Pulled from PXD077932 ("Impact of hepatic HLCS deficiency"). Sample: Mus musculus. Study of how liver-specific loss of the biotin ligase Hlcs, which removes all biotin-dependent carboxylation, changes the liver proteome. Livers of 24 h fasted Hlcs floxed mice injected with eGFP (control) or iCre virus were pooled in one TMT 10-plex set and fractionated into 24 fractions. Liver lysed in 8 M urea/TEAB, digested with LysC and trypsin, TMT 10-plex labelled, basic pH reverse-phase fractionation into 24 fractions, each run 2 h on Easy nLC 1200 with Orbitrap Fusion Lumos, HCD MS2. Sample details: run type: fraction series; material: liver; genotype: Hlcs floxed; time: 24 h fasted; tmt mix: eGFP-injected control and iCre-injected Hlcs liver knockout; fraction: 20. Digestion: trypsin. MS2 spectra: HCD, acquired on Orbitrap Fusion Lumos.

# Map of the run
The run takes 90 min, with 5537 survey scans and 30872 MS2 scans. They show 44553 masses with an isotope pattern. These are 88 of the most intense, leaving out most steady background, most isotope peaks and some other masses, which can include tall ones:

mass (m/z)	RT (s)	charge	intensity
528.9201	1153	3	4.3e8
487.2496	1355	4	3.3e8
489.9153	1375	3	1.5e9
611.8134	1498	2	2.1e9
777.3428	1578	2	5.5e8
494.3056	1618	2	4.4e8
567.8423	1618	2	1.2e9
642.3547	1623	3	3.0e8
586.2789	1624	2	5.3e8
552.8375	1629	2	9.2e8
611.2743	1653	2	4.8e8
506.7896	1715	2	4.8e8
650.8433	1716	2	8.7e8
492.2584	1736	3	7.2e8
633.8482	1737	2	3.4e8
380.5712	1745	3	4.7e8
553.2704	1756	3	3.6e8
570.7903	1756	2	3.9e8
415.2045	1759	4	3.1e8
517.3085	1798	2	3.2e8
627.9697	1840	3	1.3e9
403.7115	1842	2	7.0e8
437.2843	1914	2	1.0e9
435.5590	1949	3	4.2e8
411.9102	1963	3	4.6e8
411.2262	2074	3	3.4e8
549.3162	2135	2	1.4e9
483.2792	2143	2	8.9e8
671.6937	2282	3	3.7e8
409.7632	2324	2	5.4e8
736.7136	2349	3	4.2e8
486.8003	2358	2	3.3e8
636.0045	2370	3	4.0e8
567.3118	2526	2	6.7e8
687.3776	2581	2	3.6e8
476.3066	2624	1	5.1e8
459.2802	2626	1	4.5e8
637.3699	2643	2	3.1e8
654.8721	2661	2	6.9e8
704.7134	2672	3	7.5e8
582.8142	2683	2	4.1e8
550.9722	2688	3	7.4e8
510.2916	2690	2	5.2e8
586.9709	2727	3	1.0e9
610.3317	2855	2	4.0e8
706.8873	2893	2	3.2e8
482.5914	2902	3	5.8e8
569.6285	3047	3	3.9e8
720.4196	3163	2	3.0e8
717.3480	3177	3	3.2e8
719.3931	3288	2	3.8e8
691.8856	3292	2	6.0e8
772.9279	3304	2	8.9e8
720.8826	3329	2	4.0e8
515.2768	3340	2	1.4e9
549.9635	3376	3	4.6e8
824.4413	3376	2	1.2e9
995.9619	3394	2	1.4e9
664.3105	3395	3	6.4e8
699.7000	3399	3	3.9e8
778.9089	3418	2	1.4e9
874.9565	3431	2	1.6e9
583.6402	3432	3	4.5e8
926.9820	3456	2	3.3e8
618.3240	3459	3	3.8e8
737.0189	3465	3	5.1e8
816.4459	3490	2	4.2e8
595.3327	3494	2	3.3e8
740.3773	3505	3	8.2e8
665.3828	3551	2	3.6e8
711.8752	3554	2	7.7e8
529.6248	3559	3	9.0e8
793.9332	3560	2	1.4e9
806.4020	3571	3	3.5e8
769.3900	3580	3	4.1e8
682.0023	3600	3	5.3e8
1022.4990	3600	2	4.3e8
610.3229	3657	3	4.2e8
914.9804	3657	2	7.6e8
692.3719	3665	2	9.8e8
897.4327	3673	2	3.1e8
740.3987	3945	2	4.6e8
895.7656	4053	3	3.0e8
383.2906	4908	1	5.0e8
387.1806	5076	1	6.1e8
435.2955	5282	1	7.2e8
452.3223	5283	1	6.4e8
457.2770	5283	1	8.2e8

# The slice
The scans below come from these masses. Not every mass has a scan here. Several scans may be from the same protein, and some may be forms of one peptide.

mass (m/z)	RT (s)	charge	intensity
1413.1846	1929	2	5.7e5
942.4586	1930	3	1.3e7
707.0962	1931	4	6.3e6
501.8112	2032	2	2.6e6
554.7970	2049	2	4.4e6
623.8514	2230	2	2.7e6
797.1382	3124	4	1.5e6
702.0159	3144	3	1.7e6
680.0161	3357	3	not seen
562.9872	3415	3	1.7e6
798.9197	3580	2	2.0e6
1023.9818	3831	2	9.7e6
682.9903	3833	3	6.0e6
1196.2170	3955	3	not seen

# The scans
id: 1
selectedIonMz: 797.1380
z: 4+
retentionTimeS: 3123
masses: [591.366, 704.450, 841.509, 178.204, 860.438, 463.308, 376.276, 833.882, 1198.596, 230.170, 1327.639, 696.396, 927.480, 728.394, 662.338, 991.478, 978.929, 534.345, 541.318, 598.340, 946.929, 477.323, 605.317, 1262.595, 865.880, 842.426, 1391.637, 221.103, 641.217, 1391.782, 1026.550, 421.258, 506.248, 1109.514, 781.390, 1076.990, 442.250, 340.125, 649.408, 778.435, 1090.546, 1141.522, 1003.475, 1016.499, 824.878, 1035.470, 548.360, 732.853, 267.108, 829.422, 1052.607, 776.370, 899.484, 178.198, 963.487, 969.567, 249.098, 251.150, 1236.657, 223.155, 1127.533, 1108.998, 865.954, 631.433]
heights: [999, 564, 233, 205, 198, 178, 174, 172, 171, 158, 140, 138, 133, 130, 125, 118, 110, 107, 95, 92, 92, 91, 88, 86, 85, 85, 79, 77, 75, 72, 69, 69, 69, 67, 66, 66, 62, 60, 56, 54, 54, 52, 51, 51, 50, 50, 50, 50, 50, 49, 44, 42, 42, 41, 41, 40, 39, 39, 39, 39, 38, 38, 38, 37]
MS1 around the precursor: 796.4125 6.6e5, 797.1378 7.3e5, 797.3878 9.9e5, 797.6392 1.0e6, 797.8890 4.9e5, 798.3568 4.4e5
Candidates:
#1 (tmt)-M(ox)EVGPTMVGDEHSDPELM(ox)QHLGASK(tmt) [high, 99%]
Protein: GTP cyclohydrolase 1 feedback regulatory protein (Gchfr, P99025)
Annotation: 376.276 y1 | 463.308 y2 | 534.345 y3 | 591.366 y4 | 704.450 y5 | 841.509 y6 | 421.258 y6²⁺ | 969.567 y7 | 728.394 y11²⁺ | 829.422 y13²⁺ | 506.248 b2 | 605.317 b3 | 662.338 b4 | 860.438 b6 | 991.478 b7 | 1090.546 b8 | 1262.595 b10 | 1391.637 b11 | 865.880 b14²⁺ | 978.929 b16²⁺ | 1035.470 b17²⁺ | 1108.998 b18²⁺ | 223.155 y2-H2O²⁺ | 1052.607 y8-CH4SO | 1391.782 y11-CH4SO | 696.396 y11-CH4SO²⁺ | 442.250 b2-CH4SO | 541.318 b3-CH4SO | 598.340 b4-CH4SO | 842.426 b6-H2O | 927.480 b7-CH4SO | 1026.550 b8-CH4SO | 1198.596 b10-CH4SO | 1327.639 b11-CH4SO | 963.487 a7 | 249.098 internal EH-H2O | 251.150 internal HL | 267.108 internal EH | 340.125 internal HSD | 230.170 cleaved tag

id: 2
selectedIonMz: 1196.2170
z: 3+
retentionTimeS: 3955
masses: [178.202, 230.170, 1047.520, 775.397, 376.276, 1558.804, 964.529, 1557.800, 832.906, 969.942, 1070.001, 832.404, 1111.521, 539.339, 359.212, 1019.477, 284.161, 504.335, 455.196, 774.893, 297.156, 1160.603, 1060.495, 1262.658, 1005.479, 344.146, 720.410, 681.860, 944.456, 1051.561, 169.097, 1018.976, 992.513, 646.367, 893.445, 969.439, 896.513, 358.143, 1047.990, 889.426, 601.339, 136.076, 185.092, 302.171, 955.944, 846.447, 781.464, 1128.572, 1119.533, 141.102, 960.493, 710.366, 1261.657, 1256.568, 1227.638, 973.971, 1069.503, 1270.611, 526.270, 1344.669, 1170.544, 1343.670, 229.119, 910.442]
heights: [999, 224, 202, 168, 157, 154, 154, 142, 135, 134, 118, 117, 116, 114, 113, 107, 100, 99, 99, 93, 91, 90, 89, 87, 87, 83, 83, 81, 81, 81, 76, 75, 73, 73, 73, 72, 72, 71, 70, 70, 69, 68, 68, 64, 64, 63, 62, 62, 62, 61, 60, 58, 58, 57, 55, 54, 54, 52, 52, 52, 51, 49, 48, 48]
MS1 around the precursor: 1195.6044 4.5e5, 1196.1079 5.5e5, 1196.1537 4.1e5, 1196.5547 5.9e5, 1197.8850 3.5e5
Candidates:
#1 IDDIYGDQHLVC(cam)TC(cam)PPMEVYESPFSEQK(tmt) [fairly high, 90%]
Protein: Glycine cleavage system P protein (Gldc, Q8BJQ7)
Annotation: 376.276 y1 | 504.335 y2 | 720.410 y4 | 964.529 y6 | 1051.561 y7 | 1343.670 y9 | 229.119 b2 | 344.146 b3 | 1170.544 b10 | 136.076 imm Y | 230.170 cleaved tag | 1344.669 y9 isotope

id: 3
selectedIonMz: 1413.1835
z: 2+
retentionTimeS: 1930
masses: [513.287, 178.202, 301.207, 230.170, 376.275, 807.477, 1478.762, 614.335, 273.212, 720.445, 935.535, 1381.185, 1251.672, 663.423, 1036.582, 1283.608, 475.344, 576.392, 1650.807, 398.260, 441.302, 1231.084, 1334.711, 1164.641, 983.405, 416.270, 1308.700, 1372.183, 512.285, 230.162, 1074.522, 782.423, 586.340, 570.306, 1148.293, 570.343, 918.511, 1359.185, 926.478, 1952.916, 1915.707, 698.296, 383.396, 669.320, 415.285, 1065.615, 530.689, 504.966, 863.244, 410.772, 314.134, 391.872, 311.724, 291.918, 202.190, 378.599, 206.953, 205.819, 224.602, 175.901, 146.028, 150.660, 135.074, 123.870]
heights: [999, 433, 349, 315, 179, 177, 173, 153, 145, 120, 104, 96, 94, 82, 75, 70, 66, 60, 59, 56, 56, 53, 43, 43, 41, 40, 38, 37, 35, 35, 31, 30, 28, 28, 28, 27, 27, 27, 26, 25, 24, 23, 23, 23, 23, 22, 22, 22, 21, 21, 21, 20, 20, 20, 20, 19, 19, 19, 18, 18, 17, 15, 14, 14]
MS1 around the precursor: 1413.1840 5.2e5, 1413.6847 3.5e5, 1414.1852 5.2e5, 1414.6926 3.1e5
Candidates:
#1 (tmt)-APN(deam)TPASGANGDGSM(ox)SQTQSGSTVK(tmt) [high, 99%]
Protein: Protease 1 (P15636, Achromobacter lyticus), a common contaminant
Annotation: 376.275 y1 | 475.344 y2 | 576.392 y3 | 663.423 y4 | 720.445 y5 | 807.477 y6 | 935.535 y7 | 1036.582 y8 | 1164.641 y9 | 1251.672 y10 | 301.207 b1 | 398.260 b2 | 513.287 b3 | 614.335 b4 | 782.423 b6 | 926.478 b8 | 1283.608 b12 | 918.511 y7-NH3 | 1334.711 y11-CH4SO | 1478.762 y13-CH4SO | 1650.807 y15-CH4SO | 273.212 a1 | 586.340 a4 | 1381.185 precursor-CH4SO²⁺ | 314.134 internal PN(deam)T | 230.170 cleaved tag

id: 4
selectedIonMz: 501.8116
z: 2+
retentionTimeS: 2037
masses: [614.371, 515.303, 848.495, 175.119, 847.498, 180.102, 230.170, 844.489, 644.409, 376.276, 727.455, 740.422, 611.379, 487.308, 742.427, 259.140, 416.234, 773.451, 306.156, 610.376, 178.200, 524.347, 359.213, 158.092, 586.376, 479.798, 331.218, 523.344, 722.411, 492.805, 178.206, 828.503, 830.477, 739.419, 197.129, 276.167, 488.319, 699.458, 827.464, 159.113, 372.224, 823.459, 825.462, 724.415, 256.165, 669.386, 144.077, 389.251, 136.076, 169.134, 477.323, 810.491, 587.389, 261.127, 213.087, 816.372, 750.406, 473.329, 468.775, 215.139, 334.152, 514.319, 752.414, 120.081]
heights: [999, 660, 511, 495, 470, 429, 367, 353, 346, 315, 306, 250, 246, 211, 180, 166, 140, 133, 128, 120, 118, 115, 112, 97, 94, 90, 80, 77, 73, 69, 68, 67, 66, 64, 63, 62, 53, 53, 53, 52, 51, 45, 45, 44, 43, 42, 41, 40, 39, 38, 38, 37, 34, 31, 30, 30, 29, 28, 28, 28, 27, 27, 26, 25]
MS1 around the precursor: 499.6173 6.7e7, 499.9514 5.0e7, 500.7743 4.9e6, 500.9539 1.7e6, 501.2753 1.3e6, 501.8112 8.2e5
Candidates:
#1 (tmt)-EGVVITR [high, 99%]
Protein: N-acylethanolamine-hydrolyzing acid amidase (Naaa, Q9D7V9)
Annotation: 175.119 y1 | 276.167 y2 | 389.251 y3 | 488.319 y4 | 587.389 y5 | 644.409 y6 | 359.213 b1 | 416.234 b2 | 515.303 b3 | 614.371 b4 | 727.455 b5 | 828.503 b6 | 158.092 y1-NH3 | 259.140 y2-NH3 | 372.224 y3-NH3 | 810.491 b6-H2O | 331.218 a1 | 487.308 a3 | 586.376 a4 | 699.458 a5 | 492.805 precursor-H2O²⁺ | 197.129 internal IT-H2O | 215.139 internal IT | 256.165 internal GVV | 230.170 cleaved tag

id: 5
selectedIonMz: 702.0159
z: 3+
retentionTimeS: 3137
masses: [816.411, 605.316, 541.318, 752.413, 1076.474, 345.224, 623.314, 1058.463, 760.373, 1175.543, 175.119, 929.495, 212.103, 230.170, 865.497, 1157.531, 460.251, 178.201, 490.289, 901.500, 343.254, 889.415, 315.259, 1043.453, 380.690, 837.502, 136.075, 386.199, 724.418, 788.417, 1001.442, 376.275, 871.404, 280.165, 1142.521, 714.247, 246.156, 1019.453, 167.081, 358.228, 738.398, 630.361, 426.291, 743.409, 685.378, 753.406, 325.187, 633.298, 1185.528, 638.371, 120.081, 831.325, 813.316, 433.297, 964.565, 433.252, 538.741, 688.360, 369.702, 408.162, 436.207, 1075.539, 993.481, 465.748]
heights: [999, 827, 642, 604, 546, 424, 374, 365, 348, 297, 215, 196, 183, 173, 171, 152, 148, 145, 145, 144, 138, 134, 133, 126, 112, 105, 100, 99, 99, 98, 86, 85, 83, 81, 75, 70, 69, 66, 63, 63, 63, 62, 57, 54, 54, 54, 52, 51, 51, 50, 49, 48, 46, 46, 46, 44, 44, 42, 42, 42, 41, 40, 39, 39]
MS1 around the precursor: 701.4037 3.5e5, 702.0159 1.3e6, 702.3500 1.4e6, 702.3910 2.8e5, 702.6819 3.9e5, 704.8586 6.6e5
Candidates: no reliable match

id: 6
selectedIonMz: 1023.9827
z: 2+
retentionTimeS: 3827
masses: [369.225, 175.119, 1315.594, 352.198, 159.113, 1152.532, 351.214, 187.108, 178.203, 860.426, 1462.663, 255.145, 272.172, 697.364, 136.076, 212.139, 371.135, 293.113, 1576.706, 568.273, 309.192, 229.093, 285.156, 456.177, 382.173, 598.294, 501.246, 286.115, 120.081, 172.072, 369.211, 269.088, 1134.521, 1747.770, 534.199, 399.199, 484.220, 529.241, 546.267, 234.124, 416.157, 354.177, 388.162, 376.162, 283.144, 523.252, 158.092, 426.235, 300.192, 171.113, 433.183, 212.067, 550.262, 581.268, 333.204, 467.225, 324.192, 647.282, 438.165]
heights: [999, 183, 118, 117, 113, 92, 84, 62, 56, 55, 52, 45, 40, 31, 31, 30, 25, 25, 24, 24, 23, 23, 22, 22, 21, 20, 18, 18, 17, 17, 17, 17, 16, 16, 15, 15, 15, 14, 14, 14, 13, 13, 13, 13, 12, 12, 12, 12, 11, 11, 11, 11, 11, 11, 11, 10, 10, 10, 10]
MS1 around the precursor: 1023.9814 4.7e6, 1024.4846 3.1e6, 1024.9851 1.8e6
Candidates:
#1 SVLGNNFYEYYVNDPPR [high, 99%]
Protein: GTP cyclohydrolase 1 feedback regulatory protein (Gchfr, P99025)
Annotation: 175.119 y1 | 272.172 y2 | 369.225 y3 | 598.294 y5 | 697.364 y6 | 860.426 y7 | 1152.532 y9 | 1315.594 y10 | 1462.663 y11 | 1576.706 y12 | 1747.770 y14 | 187.108 b2 | 300.192 b3 | 158.092 y1-NH3 | 255.145 y2-NH3 | 351.214 y3-H2O | 352.198 y3-NH3 | 467.225 y4-NH3 | 581.268 y5-NH3 | 1134.521 y9-H2O | 568.273 b6-NH3 | 159.113 a2 | 171.113 internal LG | 172.072 internal GN | 229.093 internal NN | 285.156 internal LGN | 286.115 internal GNN | 293.113 internal YE | 376.162 internal NNF | 399.199 internal LGNN | 433.183 internal GNNF | 438.165 internal YEY-H2O | 456.177 internal YEY | 120.081 imm F | 136.076 imm Y

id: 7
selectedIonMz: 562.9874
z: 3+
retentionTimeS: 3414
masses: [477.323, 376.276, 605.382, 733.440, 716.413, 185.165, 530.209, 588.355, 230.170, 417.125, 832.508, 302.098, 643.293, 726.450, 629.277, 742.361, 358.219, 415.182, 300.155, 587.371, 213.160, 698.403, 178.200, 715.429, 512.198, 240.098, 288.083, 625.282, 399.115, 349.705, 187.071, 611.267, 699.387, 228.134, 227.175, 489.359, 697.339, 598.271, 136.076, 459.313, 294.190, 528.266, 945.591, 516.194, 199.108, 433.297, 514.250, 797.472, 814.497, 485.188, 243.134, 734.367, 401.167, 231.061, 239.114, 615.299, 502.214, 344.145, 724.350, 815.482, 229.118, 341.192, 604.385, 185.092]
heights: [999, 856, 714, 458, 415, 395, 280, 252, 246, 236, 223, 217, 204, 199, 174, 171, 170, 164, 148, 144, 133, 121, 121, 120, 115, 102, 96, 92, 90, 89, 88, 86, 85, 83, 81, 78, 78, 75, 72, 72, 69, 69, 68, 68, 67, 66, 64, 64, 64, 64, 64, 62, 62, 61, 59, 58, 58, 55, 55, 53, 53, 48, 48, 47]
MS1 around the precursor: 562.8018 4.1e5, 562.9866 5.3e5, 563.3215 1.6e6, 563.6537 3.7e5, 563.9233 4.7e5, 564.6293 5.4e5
Candidates:
#1 VLDDGELLVQQTK(tmt) [high, 99%]
Protein: Vesicle-fusing ATPase (Nsf, P46460)
Annotation: 376.276 y1 | 477.323 y2 | 605.382 y3 | 733.440 y4 | 832.508 y5 | 945.591 y6 | 213.160 b2 | 629.277 b6 | 742.361 b7 | 459.313 y2-H2O | 587.371 y3-H2O | 588.355 y3-NH3 | 294.190 y3-H2O²⁺ | 715.429 y4-H2O | 716.413 y4-NH3 | 358.219 y4-H2O²⁺ | 814.497 y5-H2O | 815.482 y5-NH3 | 611.267 b6-H2O | 724.350 b7-H2O | 185.165 a2 | 187.071 internal GE | 227.175 internal LL | 228.134 internal VQ | 229.118 internal LD | 231.061 internal DD | 243.134 internal EL | 288.083 internal DDG | 300.155 internal GEL | 302.098 internal DGE | 344.145 internal LDD | 401.167 internal LDDG | 415.182 internal DGEL | 417.125 internal DDGE | 230.170 cleaved tag

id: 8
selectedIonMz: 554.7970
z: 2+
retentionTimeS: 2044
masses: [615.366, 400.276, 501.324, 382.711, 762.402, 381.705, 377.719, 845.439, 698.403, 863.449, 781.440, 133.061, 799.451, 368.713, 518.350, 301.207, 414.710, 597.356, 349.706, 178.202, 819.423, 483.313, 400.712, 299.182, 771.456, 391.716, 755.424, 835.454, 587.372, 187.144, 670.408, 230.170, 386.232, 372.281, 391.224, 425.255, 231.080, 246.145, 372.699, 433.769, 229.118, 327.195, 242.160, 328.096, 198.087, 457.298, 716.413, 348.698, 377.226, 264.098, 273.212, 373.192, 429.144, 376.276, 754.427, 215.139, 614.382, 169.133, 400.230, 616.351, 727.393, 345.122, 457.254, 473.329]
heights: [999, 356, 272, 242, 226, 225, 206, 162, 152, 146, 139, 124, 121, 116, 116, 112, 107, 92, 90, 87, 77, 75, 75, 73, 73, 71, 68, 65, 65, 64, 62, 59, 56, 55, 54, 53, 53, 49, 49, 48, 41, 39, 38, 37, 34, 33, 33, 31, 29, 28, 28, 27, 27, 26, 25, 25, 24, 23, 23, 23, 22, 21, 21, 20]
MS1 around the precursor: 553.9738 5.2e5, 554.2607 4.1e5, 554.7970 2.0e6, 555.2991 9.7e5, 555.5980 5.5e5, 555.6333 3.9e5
Candidates:
#1 (tmt)-AVTNM(ox)TLN [high, 99%]
Protein: NADH dehydrogenase [ubiquinone] iron-sulfur protein 2, mitochondrial (Ndufs2, Q91WD5)
Annotation: 133.061 y1 | 246.145 y2 | 301.207 b1 | 400.276 b2 | 501.324 b3 | 615.366 b4 | 762.402 b5 | 863.449 b6 | 229.118 y2-NH3 | 483.313 b3-H2O | 597.356 b4-H2O | 698.403 b5-CH4SO | 799.451 b6-CH4SO | 845.439 b6-H2O | 273.212 a1 | 372.281 a2 | 473.329 a3 | 587.372 a4 | 835.454 a6 | 187.144 internal TL-CO | 215.139 internal TL | 230.170 cleaved tag

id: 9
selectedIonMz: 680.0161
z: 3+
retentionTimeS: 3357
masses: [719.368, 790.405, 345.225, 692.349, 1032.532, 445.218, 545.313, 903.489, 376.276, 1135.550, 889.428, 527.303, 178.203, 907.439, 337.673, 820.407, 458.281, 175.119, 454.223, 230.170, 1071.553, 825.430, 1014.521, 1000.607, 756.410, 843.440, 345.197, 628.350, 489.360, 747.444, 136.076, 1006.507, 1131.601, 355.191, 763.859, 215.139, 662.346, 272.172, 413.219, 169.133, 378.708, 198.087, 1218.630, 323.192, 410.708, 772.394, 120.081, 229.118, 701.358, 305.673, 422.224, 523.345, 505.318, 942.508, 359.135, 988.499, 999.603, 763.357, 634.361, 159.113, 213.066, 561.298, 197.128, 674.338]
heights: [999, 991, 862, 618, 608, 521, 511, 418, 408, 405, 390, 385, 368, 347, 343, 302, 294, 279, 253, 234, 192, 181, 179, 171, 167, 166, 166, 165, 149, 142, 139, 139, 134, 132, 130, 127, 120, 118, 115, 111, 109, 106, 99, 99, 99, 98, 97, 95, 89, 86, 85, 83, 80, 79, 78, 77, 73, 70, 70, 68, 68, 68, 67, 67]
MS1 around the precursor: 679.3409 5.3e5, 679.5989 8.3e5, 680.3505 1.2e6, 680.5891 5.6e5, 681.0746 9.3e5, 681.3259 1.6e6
Candidates:
#1 (tmt)-DLSM(ox)QSVEIAGTTDGIR [high, 99%]
Protein: Long-chain-fatty-acid--CoA ligase 1 (Acsl1, P41216)
Annotation: 175.119 y1 | 345.225 y3 | 561.298 y5 | 662.346 y6 | 719.368 y7 | 790.405 y8 | 903.489 y9 | 1032.532 y10 | 1131.601 y11 | 1218.630 y12 | 345.197 b1 | 458.281 b2 | 545.313 b3 | 692.349 b4 | 820.407 b5 | 907.439 b6 | 1006.507 b7 | 1135.550 b8 | 701.358 y7-H2O | 772.394 y8-H2O | 1014.521 y10-H2O | 527.303 b3-H2O | 628.350 b4-CH4SO | 756.410 b5-CH4SO | 843.440 b6-CH4SO | 889.428 b6-H2O | 942.508 b7-CH4SO | 988.499 b7-H2O | 1071.553 b8-CH4SO | 674.338 precursor-NH3³⁺ | 229.118 internal VE | 230.170 cleaved tag

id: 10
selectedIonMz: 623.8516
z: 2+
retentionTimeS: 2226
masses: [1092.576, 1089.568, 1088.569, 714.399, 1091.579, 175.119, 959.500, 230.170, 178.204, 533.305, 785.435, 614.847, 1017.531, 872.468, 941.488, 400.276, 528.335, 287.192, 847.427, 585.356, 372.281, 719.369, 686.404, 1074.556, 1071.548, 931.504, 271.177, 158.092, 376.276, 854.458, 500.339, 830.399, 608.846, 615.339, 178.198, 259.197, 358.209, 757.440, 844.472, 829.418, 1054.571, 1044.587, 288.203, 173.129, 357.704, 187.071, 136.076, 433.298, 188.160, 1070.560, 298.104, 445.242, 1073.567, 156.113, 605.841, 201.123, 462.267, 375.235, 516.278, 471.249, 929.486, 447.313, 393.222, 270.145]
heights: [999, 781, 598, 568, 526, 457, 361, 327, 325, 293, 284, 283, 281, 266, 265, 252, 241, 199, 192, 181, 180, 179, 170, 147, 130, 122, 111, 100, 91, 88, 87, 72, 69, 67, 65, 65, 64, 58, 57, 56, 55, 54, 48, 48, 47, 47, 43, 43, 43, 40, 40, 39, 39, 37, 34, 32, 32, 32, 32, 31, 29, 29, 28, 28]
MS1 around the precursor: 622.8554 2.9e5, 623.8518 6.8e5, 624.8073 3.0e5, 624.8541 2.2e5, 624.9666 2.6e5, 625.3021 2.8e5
Candidates:
#1 (tmt)-GLQGEASSLR [high, 99%]
Protein: Hexokinase-3 (Hk3, Q3TRM8)
Annotation: 175.119 y1 | 288.203 y2 | 375.235 y3 | 462.267 y4 | 533.305 y5 | 719.369 y7 | 847.427 y8 | 287.192 b1 | 400.276 b2 | 528.335 b3 | 585.356 b4 | 714.399 b5 | 785.435 b6 | 872.468 b7 | 959.500 b8 | 158.092 y1-NH3 | 271.177 y2-NH3 | 358.209 y3-NH3 | 445.242 y4-NH3 | 516.278 y5-NH3 | 829.418 y8-H2O | 830.399 y8-NH3 | 854.458 b7-H2O | 941.488 b8-H2O | 1054.571 b9-H2O | 259.197 a1 | 372.281 a2 | 500.339 a3 | 686.404 a5 | 757.440 a6 | 844.472 a7 | 931.504 a8 | 614.847 precursor-H2O²⁺ | 615.339 precursor-NH3²⁺ | 173.129 internal SL-CO | 187.071 internal GE | 201.123 internal SL | 230.170 cleaved tag

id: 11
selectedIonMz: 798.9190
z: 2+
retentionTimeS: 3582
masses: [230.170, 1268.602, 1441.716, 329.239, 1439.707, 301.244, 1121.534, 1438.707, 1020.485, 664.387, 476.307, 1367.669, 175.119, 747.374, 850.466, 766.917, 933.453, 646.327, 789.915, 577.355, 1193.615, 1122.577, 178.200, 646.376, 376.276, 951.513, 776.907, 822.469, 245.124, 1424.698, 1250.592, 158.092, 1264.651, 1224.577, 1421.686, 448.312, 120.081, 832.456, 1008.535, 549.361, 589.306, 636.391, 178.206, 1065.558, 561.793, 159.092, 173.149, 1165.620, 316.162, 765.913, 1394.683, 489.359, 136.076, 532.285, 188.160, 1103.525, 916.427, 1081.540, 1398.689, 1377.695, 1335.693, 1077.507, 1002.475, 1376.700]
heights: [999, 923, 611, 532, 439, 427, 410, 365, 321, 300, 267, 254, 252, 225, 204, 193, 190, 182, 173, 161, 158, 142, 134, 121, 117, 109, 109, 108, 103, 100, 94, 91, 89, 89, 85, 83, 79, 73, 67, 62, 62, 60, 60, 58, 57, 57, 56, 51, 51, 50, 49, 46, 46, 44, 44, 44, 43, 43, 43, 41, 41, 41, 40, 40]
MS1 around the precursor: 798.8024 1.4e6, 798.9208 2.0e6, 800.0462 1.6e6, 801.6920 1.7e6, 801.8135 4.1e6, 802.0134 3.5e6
Candidates:
#1 (tmt)-VFTSWTGGGAAASR [high, 99%]
Protein: Protease 1 (P15636, Achromobacter lyticus), a common contaminant
Annotation: 175.119 y1 | 532.285 y6 | 589.306 y7 | 646.327 y8 | 747.374 y9 | 933.453 y10 | 1020.485 y11 | 1121.534 y12 | 1268.602 y13 | 329.239 b1 | 476.307 b2 | 577.355 b3 | 664.387 b4 | 850.466 b5 | 951.513 b6 | 1008.535 b7 | 1065.558 b8 | 1122.577 b9 | 1193.615 b10 | 1264.651 b11 | 1335.693 b12 | 158.092 y1-NH3 | 245.124 y2-NH3 | 316.162 y3-NH3 | 916.427 y10-NH3 | 1002.475 y11-H2O | 1103.525 y12-H2O | 1250.592 y13-H2O | 646.376 b4-H2O | 832.456 b5-H2O | 301.244 a1 | 448.312 a2 | 549.361 a3 | 636.391 a4 | 822.469 a5 | 1165.620 a10 | 789.915 precursor-H2O²⁺ | 120.081 imm F | 159.092 imm W | 230.170 cleaved tag

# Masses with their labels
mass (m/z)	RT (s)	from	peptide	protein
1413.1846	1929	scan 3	(tmt)-APN(deam)TPASGANGDGSM(ox)SQTQSGSTVK(tmt)	Protease 1 (P15636) of Achromobacter lyticus, a contaminant
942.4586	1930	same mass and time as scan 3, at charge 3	(tmt)-APN(deam)TPASGANGDGSM(ox)SQTQSGSTVK(tmt)	Protease 1 (P15636) of Achromobacter lyticus, a contaminant
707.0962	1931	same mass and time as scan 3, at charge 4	(tmt)-APN(deam)TPASGANGDGSM(ox)SQTQSGSTVK(tmt)	Protease 1 (P15636) of Achromobacter lyticus, a contaminant
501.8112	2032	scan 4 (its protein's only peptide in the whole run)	(tmt)-EGVVITR	Naaa (rests on one peptide)
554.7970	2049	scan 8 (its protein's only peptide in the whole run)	(tmt)-AVTNM(ox)TLN	Ndufs2 (rests on one peptide)
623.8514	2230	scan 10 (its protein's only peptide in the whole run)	(tmt)-GLQGEASSLR	Hk3 (rests on one peptide)
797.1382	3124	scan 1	(tmt)-M(ox)EVGPTMVGDEHSDPELM(ox)QHLGASK(tmt)	Gchfr
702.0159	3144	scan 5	not assigned	-
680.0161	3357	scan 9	(tmt)-DLSM(ox)QSVEIAGTTDGIR	Acsl1
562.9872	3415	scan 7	VLDDGELLVQQTK(tmt)	Nsf
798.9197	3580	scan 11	(tmt)-VFTSWTGGGAAASR	Protease 1 (P15636) of Achromobacter lyticus, a contaminant
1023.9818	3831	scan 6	SVLGNNFYEYYVNDPPR	Gchfr
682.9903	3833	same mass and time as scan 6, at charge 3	SVLGNNFYEYYVNDPPR	Gchfr
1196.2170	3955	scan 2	IDDIYGDQHLVC(cam)TC(cam)PPMEVYESPFSEQK(tmt)	Gldc

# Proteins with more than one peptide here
- Scans 1 and 6: 2 peptides of GTP cyclohydrolase 1 feedback regulatory protein (Gchfr, P99025). These scans cover residues 12-36 and 38-54 of its 84 residues.
- Scans 3 and 11: 2 peptides of Protease 1 (P15636, Achromobacter lyticus), a common contaminant. These scans cover residues 287-311 and 435-448 of its 653 residues.